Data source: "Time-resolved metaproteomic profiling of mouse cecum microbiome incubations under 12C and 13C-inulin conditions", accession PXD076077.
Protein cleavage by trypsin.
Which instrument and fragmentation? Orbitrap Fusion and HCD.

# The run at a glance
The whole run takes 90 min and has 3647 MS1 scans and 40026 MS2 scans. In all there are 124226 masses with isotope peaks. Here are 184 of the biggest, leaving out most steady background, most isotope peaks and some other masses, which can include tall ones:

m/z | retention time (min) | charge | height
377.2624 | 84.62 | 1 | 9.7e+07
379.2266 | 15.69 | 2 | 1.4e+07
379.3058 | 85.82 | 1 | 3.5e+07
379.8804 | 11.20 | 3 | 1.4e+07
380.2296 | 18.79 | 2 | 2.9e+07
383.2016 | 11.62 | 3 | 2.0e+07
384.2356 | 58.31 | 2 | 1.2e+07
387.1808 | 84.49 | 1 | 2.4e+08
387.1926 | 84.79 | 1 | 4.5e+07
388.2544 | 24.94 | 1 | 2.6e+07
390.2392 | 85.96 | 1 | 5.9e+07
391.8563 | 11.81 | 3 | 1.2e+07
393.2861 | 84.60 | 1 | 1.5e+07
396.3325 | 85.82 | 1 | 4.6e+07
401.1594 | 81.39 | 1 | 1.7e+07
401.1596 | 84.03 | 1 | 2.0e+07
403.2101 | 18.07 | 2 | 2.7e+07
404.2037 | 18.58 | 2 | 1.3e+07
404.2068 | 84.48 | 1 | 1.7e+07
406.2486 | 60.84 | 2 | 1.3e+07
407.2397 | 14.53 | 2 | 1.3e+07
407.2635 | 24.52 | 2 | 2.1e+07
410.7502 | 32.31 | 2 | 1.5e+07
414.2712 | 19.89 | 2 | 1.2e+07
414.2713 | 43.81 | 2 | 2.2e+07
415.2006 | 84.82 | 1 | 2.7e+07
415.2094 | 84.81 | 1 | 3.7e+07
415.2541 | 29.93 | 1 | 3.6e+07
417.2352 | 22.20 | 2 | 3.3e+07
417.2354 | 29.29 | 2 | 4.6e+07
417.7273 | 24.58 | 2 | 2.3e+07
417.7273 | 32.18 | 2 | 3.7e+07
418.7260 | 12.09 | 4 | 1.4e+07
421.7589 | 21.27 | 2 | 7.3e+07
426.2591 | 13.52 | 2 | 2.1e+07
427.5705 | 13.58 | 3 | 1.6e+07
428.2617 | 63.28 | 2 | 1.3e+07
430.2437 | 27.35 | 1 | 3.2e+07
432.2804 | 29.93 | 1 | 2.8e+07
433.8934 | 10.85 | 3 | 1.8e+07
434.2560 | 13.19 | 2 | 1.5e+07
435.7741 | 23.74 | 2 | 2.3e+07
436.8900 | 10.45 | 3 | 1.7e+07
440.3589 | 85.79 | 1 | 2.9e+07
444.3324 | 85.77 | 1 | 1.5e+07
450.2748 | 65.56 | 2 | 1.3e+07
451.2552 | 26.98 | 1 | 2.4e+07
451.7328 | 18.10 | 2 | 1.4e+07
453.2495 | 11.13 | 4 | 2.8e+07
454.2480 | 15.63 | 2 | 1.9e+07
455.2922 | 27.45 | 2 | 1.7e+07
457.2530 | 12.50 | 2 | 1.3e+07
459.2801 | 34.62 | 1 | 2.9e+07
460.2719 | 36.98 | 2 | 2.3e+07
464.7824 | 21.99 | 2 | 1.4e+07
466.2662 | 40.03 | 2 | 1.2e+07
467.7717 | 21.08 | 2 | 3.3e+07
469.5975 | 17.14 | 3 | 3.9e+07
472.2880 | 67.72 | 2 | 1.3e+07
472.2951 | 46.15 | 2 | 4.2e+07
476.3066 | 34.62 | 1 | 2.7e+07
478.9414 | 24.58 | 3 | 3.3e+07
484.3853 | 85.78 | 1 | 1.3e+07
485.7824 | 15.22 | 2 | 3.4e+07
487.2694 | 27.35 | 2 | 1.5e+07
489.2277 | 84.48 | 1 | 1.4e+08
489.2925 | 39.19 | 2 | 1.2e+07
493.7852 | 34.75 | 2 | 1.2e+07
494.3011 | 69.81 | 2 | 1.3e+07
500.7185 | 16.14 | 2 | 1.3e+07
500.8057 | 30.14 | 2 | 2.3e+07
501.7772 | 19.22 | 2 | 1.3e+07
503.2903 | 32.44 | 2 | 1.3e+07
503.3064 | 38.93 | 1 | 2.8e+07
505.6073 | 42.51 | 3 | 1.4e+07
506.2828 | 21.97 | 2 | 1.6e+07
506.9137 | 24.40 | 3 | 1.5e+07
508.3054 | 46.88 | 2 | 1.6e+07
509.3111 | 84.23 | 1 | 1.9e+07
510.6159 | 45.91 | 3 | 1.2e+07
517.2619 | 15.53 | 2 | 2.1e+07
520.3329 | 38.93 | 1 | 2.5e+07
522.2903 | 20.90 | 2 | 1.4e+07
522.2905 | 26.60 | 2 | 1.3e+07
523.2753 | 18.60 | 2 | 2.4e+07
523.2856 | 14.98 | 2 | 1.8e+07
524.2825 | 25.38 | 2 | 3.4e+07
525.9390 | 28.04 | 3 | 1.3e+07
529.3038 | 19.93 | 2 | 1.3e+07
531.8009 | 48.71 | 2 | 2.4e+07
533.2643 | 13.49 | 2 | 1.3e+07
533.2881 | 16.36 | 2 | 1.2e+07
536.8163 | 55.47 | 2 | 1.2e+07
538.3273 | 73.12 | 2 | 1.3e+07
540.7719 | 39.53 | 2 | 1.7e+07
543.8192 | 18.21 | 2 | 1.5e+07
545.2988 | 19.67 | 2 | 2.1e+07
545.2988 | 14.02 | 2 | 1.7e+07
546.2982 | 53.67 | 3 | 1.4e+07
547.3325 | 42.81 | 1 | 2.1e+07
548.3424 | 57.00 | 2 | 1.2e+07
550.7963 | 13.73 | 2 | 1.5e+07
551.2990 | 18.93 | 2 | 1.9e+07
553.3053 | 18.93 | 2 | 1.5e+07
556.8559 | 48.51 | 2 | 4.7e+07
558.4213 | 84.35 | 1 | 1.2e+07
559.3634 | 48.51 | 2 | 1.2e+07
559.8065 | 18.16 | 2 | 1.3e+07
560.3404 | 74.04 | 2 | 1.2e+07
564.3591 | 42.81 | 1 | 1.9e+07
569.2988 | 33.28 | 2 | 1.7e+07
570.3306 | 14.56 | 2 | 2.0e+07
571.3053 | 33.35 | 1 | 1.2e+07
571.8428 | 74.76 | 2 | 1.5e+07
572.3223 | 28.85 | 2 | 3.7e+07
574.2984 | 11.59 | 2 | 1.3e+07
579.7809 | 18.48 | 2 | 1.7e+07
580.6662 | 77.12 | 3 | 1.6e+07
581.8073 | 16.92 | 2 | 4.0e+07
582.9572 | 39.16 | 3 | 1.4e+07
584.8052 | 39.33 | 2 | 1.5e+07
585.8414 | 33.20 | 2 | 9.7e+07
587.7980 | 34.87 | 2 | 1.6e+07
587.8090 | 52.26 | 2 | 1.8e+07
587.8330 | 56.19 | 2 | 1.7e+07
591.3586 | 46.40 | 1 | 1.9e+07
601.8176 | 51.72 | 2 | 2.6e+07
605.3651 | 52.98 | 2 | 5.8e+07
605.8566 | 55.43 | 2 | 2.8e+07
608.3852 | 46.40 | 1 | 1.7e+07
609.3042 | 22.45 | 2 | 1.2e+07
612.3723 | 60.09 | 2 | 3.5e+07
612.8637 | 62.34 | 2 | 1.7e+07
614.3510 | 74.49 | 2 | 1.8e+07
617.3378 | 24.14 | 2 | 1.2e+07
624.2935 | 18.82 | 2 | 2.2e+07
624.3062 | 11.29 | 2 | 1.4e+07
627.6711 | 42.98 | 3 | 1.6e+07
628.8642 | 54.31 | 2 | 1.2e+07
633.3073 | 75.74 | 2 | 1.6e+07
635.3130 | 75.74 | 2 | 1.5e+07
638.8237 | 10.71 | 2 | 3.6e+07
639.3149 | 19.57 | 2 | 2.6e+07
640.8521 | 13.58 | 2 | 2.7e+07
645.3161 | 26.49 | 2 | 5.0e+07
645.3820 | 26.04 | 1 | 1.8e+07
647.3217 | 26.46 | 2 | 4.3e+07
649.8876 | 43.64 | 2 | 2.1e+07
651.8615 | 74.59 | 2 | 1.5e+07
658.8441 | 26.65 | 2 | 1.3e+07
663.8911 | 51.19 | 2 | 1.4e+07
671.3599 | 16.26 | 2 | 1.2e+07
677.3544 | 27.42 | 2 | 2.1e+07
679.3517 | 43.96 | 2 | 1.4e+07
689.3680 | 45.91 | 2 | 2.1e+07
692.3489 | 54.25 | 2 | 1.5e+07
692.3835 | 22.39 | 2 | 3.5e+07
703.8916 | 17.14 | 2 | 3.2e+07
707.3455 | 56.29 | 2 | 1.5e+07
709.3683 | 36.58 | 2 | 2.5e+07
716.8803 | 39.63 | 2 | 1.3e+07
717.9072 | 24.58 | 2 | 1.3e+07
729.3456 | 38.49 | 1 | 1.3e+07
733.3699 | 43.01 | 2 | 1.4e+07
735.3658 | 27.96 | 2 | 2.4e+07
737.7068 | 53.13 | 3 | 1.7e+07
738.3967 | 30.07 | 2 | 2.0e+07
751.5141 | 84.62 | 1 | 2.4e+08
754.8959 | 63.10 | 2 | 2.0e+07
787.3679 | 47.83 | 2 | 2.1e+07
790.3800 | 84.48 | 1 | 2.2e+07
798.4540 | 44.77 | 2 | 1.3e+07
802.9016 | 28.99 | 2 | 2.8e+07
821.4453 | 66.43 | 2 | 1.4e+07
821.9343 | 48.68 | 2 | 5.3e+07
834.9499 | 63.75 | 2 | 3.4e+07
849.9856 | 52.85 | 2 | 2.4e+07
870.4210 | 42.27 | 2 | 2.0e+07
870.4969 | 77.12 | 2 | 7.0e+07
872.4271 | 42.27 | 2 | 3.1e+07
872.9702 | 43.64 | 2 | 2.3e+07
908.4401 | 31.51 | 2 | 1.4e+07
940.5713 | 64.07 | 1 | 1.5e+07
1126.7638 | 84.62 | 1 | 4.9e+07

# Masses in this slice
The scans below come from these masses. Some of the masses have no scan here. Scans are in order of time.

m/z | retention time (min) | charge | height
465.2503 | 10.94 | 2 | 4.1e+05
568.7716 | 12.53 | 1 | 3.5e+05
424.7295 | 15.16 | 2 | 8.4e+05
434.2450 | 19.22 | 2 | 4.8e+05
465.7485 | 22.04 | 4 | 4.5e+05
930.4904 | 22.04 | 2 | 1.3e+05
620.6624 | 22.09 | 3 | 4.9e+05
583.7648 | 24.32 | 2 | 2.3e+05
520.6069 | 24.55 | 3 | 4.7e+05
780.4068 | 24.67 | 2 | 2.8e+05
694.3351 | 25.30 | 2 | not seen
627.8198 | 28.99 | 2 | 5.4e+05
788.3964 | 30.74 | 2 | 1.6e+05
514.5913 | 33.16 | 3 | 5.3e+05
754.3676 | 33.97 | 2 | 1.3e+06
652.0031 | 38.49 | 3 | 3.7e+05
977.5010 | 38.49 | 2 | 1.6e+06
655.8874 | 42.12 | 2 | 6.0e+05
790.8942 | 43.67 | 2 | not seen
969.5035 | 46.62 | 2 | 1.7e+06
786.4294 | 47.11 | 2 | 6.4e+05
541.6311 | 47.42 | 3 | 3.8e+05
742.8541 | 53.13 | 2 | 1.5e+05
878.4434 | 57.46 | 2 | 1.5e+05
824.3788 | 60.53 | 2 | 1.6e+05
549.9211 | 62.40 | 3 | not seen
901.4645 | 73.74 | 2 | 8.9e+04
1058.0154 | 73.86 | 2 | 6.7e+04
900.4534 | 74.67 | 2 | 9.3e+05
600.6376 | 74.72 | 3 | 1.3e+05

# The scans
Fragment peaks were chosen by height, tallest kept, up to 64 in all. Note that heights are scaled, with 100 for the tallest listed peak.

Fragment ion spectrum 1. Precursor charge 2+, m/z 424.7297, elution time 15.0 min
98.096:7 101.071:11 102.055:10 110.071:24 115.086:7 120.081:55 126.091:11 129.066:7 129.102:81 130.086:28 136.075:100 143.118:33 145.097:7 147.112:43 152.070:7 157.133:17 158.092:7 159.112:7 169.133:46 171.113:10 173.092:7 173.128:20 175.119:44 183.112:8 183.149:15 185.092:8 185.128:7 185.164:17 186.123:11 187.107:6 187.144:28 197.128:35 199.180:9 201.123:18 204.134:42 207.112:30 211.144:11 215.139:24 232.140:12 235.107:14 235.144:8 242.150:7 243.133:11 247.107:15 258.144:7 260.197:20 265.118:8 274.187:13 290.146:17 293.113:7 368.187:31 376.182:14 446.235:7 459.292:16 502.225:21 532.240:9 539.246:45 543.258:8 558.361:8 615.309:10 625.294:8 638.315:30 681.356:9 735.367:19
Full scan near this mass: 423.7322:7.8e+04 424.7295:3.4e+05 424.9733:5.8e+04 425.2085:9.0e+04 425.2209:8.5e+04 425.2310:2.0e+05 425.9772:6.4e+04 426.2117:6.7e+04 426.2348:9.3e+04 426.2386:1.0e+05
Fragment annotation:
129.102 → y1-H2O
130.086 → y1-NH3
136.075 → Y immonium
147.112 → y1
183.149 → a2
186.123 → y2-H2O
187.107 → y2-NH3
204.134 → y2
211.144 → b2
368.187 → y7^2
376.182 → y4
532.240 → int PVYGD
539.246 → y5
638.315 → y6
735.367 → y7
Best hit: LPVYGDGK (95%)

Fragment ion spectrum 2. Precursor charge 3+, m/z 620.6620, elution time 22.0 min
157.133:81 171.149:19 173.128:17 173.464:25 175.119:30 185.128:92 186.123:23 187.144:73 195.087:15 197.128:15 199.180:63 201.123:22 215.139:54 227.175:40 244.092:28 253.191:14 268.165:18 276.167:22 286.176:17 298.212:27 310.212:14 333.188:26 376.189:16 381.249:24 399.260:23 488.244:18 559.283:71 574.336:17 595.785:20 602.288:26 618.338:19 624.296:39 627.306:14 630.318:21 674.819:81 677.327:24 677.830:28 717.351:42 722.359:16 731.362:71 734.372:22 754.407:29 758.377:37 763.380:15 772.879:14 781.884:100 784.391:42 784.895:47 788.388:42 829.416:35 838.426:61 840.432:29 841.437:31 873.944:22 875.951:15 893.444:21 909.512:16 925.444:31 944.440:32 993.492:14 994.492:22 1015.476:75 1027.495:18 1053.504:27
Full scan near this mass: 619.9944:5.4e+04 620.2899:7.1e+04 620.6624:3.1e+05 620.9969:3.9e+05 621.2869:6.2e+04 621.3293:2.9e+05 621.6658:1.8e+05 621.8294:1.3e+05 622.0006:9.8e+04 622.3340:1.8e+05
Fragment annotation:
157.133 → a2
175.119 → y1
185.128 → b2
187.144 → int LT-CO
195.087 → int GH
197.128 → int LT-H2O
215.139 → int LT
268.165 → int ALT-H2O
286.176 → int ALT
298.212 → b3
333.188 → y3
381.249 → b4-H2O
399.260 → b4
559.283 → y5
595.785 → y12^2
624.296 → y13^2
630.318 → y6
674.819 → y14^2
717.351 → y7
722.359 → y15-H2O^2
731.362 → y15^2
772.879 → y16-H2O^2
781.884 → y16^2
788.388 → y8
829.416 → y17-H2O^2
838.426 → y17^2
873.944 → y18^2
925.444 → y9
1053.504 → y11
Best hit: LALTLTGHGAHASAPETGR (99%)

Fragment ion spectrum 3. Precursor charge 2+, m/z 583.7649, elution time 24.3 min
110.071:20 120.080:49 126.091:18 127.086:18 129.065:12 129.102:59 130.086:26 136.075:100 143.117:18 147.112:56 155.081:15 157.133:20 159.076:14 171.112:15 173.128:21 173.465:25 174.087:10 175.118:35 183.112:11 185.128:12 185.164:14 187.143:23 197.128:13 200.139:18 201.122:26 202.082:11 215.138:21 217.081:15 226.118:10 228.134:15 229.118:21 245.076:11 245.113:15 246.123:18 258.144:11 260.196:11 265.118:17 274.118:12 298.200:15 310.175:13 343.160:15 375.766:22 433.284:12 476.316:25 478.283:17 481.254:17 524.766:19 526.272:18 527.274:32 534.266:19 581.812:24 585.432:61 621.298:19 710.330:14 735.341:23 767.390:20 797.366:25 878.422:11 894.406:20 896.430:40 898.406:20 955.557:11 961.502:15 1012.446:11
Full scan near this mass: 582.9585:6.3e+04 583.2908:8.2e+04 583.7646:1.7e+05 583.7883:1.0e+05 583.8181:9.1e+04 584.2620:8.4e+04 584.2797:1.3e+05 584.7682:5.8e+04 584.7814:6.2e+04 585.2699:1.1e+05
Fragment annotation:
120.080 → F immonium
127.086 → a2
136.075 → Y immonium
155.081 → b2
175.118 → y1
534.266 → y4
621.298 → y5
735.341 → y6
898.406 → y7
1012.446 → y8
Best hit: GPNYNSPFDR (99%)

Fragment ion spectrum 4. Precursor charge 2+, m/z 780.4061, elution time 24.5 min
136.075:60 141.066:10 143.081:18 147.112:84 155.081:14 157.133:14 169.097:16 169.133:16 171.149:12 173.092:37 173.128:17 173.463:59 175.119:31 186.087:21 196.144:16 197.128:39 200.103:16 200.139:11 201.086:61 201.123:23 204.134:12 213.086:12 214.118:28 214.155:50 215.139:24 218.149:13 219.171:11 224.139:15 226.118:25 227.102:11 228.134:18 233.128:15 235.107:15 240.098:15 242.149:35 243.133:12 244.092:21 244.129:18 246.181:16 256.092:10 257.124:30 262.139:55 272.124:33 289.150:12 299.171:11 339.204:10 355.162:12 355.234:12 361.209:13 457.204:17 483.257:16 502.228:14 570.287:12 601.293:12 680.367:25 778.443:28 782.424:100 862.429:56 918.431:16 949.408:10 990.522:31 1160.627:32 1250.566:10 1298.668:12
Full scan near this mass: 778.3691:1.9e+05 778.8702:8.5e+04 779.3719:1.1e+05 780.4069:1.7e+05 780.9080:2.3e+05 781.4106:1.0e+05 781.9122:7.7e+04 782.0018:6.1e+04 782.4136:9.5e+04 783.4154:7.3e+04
Fragment annotation:
147.112 → y1
173.092 → a2
201.086 → b2
244.129 → a3
257.124 → int AQG
262.139 → y2
272.124 → b3
299.171 → int QGI
355.162 → int PQE
361.209 → y3
457.204 → b5
483.257 → int KPQE
502.228 → int PQEF
570.287 → b6
601.293 → int PQEFV
680.367 → y12^2
862.429 → y7
990.522 → y8
1160.627 → y10
1298.668 → b12
Best hit: AEAQGIKPQEFVDK (99%)

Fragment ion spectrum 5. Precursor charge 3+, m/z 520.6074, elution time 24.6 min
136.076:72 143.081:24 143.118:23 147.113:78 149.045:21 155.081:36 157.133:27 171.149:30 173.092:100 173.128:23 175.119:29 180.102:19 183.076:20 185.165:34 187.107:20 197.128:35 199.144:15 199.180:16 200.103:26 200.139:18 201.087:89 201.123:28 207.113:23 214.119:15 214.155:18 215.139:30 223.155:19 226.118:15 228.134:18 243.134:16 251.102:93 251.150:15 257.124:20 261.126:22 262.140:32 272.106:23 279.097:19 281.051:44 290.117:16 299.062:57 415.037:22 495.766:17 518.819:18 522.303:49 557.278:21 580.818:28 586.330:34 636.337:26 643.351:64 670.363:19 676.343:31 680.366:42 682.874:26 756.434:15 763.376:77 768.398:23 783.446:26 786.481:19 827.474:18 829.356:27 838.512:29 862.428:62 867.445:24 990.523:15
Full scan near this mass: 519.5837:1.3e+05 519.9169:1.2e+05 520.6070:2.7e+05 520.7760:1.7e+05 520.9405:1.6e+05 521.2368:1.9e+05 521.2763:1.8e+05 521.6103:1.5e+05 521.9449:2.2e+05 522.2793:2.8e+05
Same neutral mass as scan 4, in a different charge state and at about the same time. Shared peaks include scan 4's b2, y1, y2, y7, y8 and y12^2.
Fragment annotation:
147.113 → y1
173.092 → a2
183.076 → b2-H2O
201.087 → b2
257.124 → int AQG
262.140 → y2
495.766 → y8^2
580.818 → y10^2
636.337 → y11-NH3^2
680.366 → y12^2
862.428 → y7
990.523 → y8
Best hit: AEAQGIKPQEFVDK (90%)

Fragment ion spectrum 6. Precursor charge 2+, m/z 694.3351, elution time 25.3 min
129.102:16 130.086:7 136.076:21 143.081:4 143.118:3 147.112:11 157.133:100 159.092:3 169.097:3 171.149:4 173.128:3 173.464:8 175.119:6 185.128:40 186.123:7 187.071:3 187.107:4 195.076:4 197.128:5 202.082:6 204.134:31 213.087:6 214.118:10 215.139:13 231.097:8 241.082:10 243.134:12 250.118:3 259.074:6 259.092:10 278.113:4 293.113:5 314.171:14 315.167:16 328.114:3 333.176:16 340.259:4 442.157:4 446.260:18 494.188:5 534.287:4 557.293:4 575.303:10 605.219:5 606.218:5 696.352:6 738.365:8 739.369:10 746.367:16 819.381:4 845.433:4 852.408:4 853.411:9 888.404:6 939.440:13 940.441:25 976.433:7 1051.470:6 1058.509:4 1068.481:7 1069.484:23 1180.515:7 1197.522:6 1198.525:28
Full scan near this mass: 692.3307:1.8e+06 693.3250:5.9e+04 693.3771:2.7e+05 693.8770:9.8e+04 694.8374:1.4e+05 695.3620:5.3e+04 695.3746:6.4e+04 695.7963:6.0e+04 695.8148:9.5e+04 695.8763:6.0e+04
Fragment annotation: none
Best hit: unidentified

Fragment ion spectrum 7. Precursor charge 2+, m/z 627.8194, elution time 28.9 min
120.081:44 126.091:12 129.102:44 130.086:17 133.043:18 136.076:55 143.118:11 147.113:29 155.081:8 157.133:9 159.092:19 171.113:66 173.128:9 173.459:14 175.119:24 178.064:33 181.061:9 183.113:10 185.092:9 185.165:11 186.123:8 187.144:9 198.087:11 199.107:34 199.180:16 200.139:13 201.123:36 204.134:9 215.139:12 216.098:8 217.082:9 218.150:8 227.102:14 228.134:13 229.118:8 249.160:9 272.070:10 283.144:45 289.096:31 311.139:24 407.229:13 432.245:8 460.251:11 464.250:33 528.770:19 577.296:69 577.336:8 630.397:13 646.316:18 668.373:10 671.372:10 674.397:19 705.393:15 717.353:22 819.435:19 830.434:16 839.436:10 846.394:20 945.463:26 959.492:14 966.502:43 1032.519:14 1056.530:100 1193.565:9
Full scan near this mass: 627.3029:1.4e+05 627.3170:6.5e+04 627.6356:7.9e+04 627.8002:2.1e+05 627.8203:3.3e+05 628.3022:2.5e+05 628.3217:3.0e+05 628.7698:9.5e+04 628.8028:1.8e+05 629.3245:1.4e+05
Fragment annotation:
171.113 → a2
175.119 → y1
199.107 → b2
460.251 → y4
528.770 → y10^2
577.296 → y11^2
646.316 → y6
717.353 → y7
830.434 → y8
1056.530 → y10
Best hit: TPPELAADVADR (99%)

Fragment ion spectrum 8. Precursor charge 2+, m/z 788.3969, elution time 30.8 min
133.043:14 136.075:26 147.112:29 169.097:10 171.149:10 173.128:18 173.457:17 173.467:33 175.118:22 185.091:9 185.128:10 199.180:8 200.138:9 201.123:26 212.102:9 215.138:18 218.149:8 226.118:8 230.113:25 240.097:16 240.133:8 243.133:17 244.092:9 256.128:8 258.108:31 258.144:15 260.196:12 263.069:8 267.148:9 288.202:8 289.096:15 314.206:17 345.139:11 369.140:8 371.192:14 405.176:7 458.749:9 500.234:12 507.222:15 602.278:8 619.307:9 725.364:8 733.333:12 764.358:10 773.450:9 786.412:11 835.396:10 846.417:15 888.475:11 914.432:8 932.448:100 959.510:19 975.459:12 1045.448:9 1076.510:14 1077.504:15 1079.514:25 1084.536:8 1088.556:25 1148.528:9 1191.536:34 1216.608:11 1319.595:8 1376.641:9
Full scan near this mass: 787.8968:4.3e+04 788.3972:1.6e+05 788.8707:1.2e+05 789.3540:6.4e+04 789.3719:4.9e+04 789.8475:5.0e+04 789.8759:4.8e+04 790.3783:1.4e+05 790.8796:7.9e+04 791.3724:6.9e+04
Fragment annotation: none
Best hit: no reliable match
Several fragments fit a peptide of similar m/z: GVTQDTELDENDLK, 2+, precursor 788.87. Ions: y1 147.112, b3 258.144, y2 260.196, b6 602.278, y6 733.333, y7 846.417, y8 975.459, y9 1076.510, y10 1191.536, y11 1319.595

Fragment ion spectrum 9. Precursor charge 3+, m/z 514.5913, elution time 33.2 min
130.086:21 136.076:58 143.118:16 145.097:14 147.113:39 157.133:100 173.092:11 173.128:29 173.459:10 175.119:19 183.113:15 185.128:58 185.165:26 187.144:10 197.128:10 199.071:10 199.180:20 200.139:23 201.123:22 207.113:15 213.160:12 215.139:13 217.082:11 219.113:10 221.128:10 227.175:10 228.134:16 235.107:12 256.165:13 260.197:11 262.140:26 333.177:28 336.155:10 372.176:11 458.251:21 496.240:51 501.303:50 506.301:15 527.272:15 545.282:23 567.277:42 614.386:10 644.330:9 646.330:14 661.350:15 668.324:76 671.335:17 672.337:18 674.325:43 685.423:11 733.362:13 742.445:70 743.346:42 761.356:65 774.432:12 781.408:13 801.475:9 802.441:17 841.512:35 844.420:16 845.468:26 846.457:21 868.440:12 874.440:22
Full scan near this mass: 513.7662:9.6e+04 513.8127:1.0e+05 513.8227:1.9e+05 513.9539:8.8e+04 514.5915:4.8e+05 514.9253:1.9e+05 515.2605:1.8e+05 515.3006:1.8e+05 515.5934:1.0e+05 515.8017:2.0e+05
Fragment annotation:
130.086 → y1-NH3
136.076 → Y immonium
147.113 → y1
262.140 → y2
333.177 → y3
336.155 → int TAY
372.176 → b7-H2O^2
458.251 → b4
496.240 → y4
527.272 → b5-H2O
545.282 → b5
567.277 → y5
646.330 → a6
668.324 → y6
674.325 → b6
733.362 → a7
743.346 → b7-H2O
761.356 → b7
781.408 → y7
868.440 → y8
874.440 → b8
Best hit: RPGFSESLTAYADK (99%)

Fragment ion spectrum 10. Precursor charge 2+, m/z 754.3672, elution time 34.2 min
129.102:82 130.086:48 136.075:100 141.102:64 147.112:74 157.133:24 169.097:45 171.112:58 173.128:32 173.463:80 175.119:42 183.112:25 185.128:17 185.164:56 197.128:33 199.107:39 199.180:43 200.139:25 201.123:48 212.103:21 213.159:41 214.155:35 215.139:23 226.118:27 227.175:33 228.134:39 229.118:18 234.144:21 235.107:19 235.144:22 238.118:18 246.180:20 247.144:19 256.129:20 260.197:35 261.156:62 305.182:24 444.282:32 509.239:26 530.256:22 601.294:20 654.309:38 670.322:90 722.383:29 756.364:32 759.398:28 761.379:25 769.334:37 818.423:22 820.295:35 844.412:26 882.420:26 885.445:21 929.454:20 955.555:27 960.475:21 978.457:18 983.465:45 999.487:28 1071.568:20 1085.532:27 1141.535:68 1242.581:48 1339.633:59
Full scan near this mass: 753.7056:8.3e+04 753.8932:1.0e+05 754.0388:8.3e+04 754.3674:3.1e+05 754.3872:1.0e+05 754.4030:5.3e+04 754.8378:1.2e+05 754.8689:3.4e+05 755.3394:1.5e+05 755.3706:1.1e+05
Fragment annotation:
129.102 → y1-H2O
130.086 → y1-NH3
141.102 → a2
147.112 → y1
169.097 → b2
234.144 → y2
238.118 → int PTG-H2O
256.129 → int PTG
305.182 → y3
654.309 → y6
670.322 → y13^2
769.334 → y7
882.420 → y8
983.465 → y9
1141.535 → y11
1242.581 → y12
1339.633 → y13
Best hit: PAPTGTTLDFSDASK (99%)

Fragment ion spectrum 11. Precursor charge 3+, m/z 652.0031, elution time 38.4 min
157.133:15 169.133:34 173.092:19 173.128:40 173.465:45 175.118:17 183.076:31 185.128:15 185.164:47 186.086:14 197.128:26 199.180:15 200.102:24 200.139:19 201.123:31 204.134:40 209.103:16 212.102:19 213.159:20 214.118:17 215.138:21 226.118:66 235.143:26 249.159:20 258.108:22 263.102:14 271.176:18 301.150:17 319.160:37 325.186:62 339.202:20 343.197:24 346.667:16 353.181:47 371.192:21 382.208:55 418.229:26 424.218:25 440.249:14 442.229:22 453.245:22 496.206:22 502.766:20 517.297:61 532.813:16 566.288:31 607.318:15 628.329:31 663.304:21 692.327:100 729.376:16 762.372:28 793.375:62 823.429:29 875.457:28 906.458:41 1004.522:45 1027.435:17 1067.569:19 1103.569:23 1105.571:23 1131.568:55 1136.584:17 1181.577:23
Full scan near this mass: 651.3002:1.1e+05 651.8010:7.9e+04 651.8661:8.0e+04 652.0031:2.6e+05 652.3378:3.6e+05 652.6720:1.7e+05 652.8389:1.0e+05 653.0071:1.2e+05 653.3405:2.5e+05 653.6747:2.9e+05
Fragment annotation:
173.092 → a2
183.076 → b2-H2O
258.108 → b3
325.186 → int APVG
339.202 → int PQI
343.197 → a4
346.667 → y6^2
353.181 → b4-H2O
371.192 → b4
382.208 → int PVGQ
424.218 → b5-H2O
440.249 → int PQIT
442.229 → b5
496.206 → y4
566.288 → y10^2
607.318 → int PVGQPQ
628.329 → y6-CH4SO
692.327 → y6
729.376 → y7-CH4SO
793.375 → y7
823.429 → b9
906.458 → y8
1067.569 → y10-CH4SO
1131.568 → y10
Best hit: EAGIAPVGQPQITPVSM(ox)DK (90%)

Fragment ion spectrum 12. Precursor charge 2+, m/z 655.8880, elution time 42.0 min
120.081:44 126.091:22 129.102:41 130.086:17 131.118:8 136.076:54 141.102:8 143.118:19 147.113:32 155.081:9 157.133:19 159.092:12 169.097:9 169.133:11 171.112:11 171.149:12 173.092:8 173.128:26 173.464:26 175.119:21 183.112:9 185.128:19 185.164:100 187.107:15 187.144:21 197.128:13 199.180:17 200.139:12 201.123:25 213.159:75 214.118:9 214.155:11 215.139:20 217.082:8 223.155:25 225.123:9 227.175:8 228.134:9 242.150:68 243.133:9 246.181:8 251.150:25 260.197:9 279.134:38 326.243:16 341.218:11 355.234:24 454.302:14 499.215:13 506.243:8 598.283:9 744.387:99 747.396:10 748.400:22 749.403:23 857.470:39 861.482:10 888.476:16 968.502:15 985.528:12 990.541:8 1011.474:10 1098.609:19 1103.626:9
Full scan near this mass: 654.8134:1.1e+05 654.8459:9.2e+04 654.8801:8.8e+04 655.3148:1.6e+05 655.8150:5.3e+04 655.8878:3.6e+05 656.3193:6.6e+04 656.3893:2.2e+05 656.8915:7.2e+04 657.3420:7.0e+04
Fragment annotation:
129.102 → y1-H2O
130.086 → y1-NH3
147.113 → y1
185.164 → a2
213.159 → b2
246.181 → y2
326.243 → b3
355.234 → int IIQ
454.302 → b4
499.215 → int PANSE
598.283 → int PANSEV
744.387 → y7
857.470 → y8
968.502 → y9-NH3
985.528 → y9
1098.609 → y10
Best hit: VIIQLPANSEVK (99%)

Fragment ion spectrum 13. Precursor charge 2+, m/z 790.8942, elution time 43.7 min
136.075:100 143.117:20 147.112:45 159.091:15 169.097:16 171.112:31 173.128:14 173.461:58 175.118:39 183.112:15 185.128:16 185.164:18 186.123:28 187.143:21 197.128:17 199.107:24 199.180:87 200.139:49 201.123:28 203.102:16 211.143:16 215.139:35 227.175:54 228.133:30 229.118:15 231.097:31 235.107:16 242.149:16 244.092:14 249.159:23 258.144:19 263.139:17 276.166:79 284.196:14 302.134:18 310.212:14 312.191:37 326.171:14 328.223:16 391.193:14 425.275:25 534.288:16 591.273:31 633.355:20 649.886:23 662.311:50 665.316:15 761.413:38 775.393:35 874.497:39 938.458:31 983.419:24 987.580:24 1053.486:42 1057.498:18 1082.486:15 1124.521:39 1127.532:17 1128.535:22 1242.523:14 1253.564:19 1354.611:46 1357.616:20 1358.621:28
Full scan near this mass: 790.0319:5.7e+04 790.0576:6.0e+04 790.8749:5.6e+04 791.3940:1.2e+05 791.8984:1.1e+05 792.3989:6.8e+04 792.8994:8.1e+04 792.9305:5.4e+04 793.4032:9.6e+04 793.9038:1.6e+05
Fragment annotation:
136.075 → Y immonium
175.118 → y1
199.180 → a2
227.175 → b2
276.166 → y2
302.134 → int TEA
310.212 → b3-H2O
328.223 → b3
391.193 → y3
591.273 → y5
662.311 → y6
775.393 → y7
938.458 → y8
1053.486 → y9
1124.521 → y10
1253.564 → y11
1354.611 → y12
Best hit: ILTEADYIAAEDTR (99%)

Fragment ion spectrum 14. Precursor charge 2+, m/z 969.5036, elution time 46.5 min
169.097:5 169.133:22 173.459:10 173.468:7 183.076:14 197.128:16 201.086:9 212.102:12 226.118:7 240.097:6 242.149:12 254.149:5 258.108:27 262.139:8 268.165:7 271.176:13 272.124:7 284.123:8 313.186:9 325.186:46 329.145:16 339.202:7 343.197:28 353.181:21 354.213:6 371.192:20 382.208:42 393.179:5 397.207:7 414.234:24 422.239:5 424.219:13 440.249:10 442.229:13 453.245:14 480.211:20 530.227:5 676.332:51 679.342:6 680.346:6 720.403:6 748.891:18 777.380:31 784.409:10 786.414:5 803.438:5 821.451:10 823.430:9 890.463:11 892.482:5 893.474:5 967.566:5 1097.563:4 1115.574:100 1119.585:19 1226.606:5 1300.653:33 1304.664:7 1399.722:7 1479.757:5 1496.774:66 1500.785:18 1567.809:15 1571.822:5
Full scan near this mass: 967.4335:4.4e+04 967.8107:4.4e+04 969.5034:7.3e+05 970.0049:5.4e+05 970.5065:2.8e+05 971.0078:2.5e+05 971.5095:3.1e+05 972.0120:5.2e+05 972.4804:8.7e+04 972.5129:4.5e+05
Compared with scan 11, the neutral mass is about 15.99 Da lighter. Shared peaks include that scan's b3, b4, b5 and b9. Shifted by that mass: that scan's y4 to 480.211, y6 to 676.332, y7 to 777.380, y8 to 890.463, y10 to 1115.574.
Fragment annotation:
169.097 → int AP
169.133 → int PV-CO
183.076 → b2-H2O
197.128 → int PV
201.086 → b2
226.118 → int QP
240.097 → b3-H2O
242.149 → int QI
254.149 → int PVG
258.108 → b3
262.139 → y2
268.165 → int APV
313.186 → int AGIA
325.186 → int APVG
339.202 → int PQI
343.197 → a4
353.181 → b4-H2O
371.192 → b4
382.208 → int PVGQ
393.179 → y3
414.234 → a5
424.219 → b5-H2O
440.249 → int PQIT
442.229 → b5
480.211 → y4
530.227 → int PVSMD
676.332 → y6
748.891 → y14^2
777.380 → y7
784.409 → y15^2
823.430 → b9
890.463 → y8
1097.563 → y10-H2O
1115.574 → y10
1226.606 → y11-NH3
1300.653 → y12
1399.722 → y13
1479.757 → y14-NH3
1496.774 → y14
1567.809 → y15
Best hit: EAGIAPVGQPQITPVSMDK (99%)

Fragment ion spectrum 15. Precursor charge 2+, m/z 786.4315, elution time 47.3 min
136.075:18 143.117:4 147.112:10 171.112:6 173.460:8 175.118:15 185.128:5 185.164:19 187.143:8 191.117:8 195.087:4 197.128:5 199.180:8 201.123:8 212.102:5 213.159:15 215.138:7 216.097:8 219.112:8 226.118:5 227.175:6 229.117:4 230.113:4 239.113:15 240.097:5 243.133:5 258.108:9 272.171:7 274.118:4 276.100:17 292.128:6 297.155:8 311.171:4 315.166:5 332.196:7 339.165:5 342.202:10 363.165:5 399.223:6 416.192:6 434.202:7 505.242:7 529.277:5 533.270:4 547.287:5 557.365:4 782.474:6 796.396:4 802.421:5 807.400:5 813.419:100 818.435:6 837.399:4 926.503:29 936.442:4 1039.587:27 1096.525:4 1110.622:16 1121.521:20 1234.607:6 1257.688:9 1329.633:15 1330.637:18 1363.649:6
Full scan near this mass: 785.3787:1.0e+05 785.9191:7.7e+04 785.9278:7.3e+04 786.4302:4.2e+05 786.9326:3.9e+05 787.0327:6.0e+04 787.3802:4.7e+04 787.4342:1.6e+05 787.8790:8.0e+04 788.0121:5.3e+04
Fragment annotation:
175.118 → y1
297.155 → b3-H2O
315.166 → b3
332.196 → int FAL
363.165 → int SQF
434.202 → int SQFA
533.270 → b5
796.396 → y7-NH3
813.419 → y7
926.503 → y8
1039.587 → y9
1110.622 → y10
1257.688 → y11
Best hit: VSQFALLPQGQVER (90%)

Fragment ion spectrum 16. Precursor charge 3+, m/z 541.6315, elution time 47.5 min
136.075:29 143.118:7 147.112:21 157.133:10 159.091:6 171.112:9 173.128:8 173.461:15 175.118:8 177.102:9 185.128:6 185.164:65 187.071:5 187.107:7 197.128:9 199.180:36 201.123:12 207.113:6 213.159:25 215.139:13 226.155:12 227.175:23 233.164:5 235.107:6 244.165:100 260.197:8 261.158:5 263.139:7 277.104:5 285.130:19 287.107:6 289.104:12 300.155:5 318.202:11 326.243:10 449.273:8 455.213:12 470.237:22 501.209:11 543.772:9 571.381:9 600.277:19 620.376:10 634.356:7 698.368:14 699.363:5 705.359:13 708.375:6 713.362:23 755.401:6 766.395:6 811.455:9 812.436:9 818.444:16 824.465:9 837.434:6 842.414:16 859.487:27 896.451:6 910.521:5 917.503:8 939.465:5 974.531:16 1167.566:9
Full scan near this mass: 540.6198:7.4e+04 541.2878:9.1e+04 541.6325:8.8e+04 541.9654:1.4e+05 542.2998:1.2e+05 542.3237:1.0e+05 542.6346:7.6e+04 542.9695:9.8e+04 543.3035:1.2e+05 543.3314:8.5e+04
Fragment annotation:
136.075 → Y immonium
147.112 → y1
185.164 → a2
213.159 → b2
226.155 → y2-H2O
244.165 → y2
455.213 → int PEID
501.209 → int AYEH
698.368 → y6
713.362 → b6
755.401 → y13^2
811.455 → y7
812.436 → b7
910.521 → y8
Best hit: IVAYEHVLPEIDPK (99%)

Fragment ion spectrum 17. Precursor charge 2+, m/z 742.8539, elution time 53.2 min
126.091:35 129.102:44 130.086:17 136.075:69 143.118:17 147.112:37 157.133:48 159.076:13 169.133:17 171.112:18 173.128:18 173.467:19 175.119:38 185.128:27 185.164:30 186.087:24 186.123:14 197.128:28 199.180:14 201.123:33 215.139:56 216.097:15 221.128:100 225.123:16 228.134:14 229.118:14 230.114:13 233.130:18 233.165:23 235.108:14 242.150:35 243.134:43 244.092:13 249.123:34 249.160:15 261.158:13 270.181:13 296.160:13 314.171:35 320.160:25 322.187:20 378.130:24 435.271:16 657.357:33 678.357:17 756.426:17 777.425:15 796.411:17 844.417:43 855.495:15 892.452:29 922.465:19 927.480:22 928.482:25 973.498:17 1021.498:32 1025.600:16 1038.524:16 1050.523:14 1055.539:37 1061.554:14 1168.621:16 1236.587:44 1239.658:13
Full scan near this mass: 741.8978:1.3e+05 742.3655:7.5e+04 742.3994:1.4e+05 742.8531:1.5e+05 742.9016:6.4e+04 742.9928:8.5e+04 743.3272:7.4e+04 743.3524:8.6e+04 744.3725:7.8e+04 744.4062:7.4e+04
Fragment annotation:
175.119 → y1
221.128 → a2
249.123 → b2
322.187 → y2
435.271 → y3
678.357 → y5
777.425 → y6
892.452 → y7
1021.498 → y8
1236.587 → y10
Best hit: TFSQEDVNEIFR (99%)

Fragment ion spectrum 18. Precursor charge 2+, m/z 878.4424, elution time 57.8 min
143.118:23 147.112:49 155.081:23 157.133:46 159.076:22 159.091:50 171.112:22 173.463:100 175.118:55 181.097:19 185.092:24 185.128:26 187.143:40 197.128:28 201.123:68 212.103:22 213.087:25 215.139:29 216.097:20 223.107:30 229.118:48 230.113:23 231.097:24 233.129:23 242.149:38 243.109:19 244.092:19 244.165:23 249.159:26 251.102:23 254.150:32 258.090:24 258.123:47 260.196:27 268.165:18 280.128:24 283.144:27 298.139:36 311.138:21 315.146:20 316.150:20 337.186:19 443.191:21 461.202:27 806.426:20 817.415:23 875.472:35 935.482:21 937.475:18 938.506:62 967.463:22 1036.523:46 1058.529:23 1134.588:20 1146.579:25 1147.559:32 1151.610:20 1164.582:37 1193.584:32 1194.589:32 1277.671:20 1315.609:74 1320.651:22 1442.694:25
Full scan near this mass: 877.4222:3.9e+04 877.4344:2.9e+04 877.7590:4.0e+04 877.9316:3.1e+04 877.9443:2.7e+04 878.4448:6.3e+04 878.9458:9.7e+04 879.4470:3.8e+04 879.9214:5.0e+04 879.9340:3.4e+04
Fragment annotation:
147.112 → y1
201.123 → a2
229.118 → b2
260.196 → y2
298.139 → b3-H2O
316.150 → b3
461.202 → b4-H2O
935.482 → y9
1036.523 → y10
1146.579 → y11-H2O
1147.559 → y11-NH3
1164.582 → y11
1277.671 → y12
Best hit: EVSYIQTEGFAAAELK (99%)

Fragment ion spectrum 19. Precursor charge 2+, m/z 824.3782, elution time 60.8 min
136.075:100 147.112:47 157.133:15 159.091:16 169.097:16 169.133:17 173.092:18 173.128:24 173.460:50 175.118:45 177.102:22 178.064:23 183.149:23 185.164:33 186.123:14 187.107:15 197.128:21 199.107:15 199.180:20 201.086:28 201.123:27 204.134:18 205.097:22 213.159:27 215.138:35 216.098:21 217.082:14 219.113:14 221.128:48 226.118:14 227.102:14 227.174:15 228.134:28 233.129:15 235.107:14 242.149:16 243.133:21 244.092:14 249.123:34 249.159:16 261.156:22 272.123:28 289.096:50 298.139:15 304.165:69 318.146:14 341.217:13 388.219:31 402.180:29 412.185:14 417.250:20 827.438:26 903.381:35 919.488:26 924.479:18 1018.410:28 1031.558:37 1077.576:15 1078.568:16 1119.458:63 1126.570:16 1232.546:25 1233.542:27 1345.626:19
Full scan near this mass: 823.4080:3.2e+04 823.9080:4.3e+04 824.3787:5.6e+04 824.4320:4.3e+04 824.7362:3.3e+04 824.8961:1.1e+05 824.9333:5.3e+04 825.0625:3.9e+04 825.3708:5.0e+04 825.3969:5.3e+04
Fragment annotation:
136.075 → Y immonium
147.112 → y1
173.092 → a2
201.086 → b2
261.156 → y2
272.123 → b3
Best hit: AEAAQM(ox)LMQYFSNK (60%); or AEAAQMLM(ox)QYFSNK (30%)
These differ only in where the modification sits.

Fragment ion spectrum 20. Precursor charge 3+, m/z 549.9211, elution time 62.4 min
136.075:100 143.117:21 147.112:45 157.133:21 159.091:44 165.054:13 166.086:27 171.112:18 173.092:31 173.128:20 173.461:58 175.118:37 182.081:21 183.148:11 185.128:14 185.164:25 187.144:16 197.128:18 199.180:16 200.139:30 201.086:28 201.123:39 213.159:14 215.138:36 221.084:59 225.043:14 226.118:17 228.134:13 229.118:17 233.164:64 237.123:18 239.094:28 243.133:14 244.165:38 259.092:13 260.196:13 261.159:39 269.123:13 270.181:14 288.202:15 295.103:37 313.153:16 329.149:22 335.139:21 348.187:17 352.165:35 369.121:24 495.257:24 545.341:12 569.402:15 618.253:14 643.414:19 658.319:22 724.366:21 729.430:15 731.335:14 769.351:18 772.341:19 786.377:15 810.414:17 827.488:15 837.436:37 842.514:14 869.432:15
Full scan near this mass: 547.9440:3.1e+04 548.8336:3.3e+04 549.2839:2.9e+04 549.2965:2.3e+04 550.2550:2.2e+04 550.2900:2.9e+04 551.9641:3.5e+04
Fragment annotation:
136.075 → Y immonium
147.112 → y1
166.086 → y3-NH3^2
173.092 → a2
201.086 → b2
261.159 → y2
348.187 → y3
495.257 → y4
618.253 → b6
658.319 → y5
731.335 → b7
769.351 → y6-NH3
786.377 → y6
Best hit: AEAAQM(ox)LMQYFSNK (95%)

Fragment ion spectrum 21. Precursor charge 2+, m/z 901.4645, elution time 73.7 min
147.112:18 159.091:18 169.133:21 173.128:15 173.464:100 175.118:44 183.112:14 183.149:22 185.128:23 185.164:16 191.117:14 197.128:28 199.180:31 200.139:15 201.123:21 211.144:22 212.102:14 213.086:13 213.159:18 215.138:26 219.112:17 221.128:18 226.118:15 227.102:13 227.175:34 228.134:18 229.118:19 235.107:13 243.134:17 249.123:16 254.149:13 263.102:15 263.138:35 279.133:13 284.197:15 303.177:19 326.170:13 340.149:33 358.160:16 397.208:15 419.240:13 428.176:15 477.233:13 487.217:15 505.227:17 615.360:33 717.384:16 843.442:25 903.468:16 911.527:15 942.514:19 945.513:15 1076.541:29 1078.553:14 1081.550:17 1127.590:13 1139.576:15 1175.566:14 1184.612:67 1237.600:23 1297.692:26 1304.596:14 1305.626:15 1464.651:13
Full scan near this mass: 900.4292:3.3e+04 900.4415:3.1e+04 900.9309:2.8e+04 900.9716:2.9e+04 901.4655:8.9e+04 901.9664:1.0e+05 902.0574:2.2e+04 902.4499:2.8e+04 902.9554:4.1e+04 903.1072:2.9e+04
Fragment annotation:
215.138 → a2
243.134 → b2
263.138 → y2
340.149 → b3-H2O
358.160 → b3
419.240 → y3
477.233 → a4
487.217 → b4-H2O
505.227 → b4
615.360 → y5
843.442 → y7
942.514 → y8
1127.590 → y10
1184.612 → y11
1297.692 → y12
Best hit: EIDFLGNAVNNPVRPF (99%)

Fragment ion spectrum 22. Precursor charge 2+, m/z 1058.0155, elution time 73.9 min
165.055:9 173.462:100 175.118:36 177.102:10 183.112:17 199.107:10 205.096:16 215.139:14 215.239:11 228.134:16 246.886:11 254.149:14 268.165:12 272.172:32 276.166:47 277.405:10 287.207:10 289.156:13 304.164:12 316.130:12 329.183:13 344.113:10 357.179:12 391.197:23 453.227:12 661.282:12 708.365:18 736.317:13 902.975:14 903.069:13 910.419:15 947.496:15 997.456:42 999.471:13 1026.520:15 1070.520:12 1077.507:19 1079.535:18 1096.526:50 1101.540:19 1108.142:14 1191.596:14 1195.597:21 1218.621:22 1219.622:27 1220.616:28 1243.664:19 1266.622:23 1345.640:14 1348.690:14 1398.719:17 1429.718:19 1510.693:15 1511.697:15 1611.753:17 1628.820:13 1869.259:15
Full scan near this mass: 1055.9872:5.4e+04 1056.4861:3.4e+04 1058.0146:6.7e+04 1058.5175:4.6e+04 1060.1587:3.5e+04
Fragment annotation:
175.118 → y1
276.166 → y2
391.197 → y3
708.365 → y6
910.419 → y8
997.456 → y9
1096.526 → y10
1195.597 → y11
1266.622 → y12
1510.693 → y14
1511.697 → y14 13C
1611.753 → y15
Best hit: GILGYTDEAVVSSDFLGDTR (99%)

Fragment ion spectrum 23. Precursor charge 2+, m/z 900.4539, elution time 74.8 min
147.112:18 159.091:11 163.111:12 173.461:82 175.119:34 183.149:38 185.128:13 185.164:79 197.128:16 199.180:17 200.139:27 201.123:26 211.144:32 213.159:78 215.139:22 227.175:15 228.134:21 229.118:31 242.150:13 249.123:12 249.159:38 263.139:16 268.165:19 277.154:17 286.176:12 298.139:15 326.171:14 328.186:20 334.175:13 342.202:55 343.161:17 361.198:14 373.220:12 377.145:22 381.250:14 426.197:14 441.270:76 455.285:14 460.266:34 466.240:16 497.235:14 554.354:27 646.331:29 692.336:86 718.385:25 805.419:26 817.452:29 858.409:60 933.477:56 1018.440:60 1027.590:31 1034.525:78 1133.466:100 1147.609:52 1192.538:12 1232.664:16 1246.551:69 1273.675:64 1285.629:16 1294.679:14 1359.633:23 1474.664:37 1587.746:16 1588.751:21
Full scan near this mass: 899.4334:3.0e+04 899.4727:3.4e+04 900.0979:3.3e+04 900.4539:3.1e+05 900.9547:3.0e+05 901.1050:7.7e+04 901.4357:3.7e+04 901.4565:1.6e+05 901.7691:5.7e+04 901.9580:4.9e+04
Fragment annotation:
159.091 → W immonium
175.119 → y1
185.164 → a2
213.159 → b2
342.202 → int IID
361.198 → y2
441.270 → b4
455.285 → int IIDL
460.266 → y3
554.354 → b5
646.331 → y5
858.409 → y7
1018.440 → y8
1133.466 → y9
1246.551 → y10
1359.633 → y11
1474.664 → y12
1587.746 → y13
1588.751 → y13 13C
Best hit: VIIDLIDC(cam)PDADVWR (99%)

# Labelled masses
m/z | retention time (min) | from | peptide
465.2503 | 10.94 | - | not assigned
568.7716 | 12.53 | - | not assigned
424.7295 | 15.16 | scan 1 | LPVYGDGK
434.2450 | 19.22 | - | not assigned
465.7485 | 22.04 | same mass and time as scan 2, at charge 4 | LALTLTGHGAHASAPETGR
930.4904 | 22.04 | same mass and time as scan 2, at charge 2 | LALTLTGHGAHASAPETGR
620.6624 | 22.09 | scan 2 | LALTLTGHGAHASAPETGR
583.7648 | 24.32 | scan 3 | GPNYNSPFDR
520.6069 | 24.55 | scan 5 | AEAQGIKPQEFVDK
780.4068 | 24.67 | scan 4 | AEAQGIKPQEFVDK
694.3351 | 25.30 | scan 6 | not assigned
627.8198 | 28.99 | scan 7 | TPPELAADVADR
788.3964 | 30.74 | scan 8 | not assigned
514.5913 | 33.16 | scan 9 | RPGFSESLTAYADK
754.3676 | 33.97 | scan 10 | PAPTGTTLDFSDASK
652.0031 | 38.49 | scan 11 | EAGIAPVGQPQITPVSM(ox)DK
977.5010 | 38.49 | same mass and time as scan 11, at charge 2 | EAGIAPVGQPQITPVSM(ox)DK
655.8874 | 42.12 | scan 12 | VIIQLPANSEVK
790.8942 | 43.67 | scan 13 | ILTEADYIAAEDTR
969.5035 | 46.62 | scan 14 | EAGIAPVGQPQITPVSMDK
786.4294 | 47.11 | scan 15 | VSQFALLPQGQVER
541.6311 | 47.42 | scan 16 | IVAYEHVLPEIDPK
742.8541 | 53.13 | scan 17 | TFSQEDVNEIFR
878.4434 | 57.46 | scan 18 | EVSYIQTEGFAAAELK
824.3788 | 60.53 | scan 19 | AEAAQM(ox)LMQYFSNK (site uncertain)
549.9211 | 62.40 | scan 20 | AEAAQM(ox)LMQYFSNK
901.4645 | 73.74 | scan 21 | EIDFLGNAVNNPVRPF
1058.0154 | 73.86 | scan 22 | GILGYTDEAVVSSDFLGDTR
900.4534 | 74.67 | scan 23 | VIIDLIDC(cam)PDADVWR
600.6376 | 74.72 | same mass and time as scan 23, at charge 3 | VIIDLIDC(cam)PDADVWR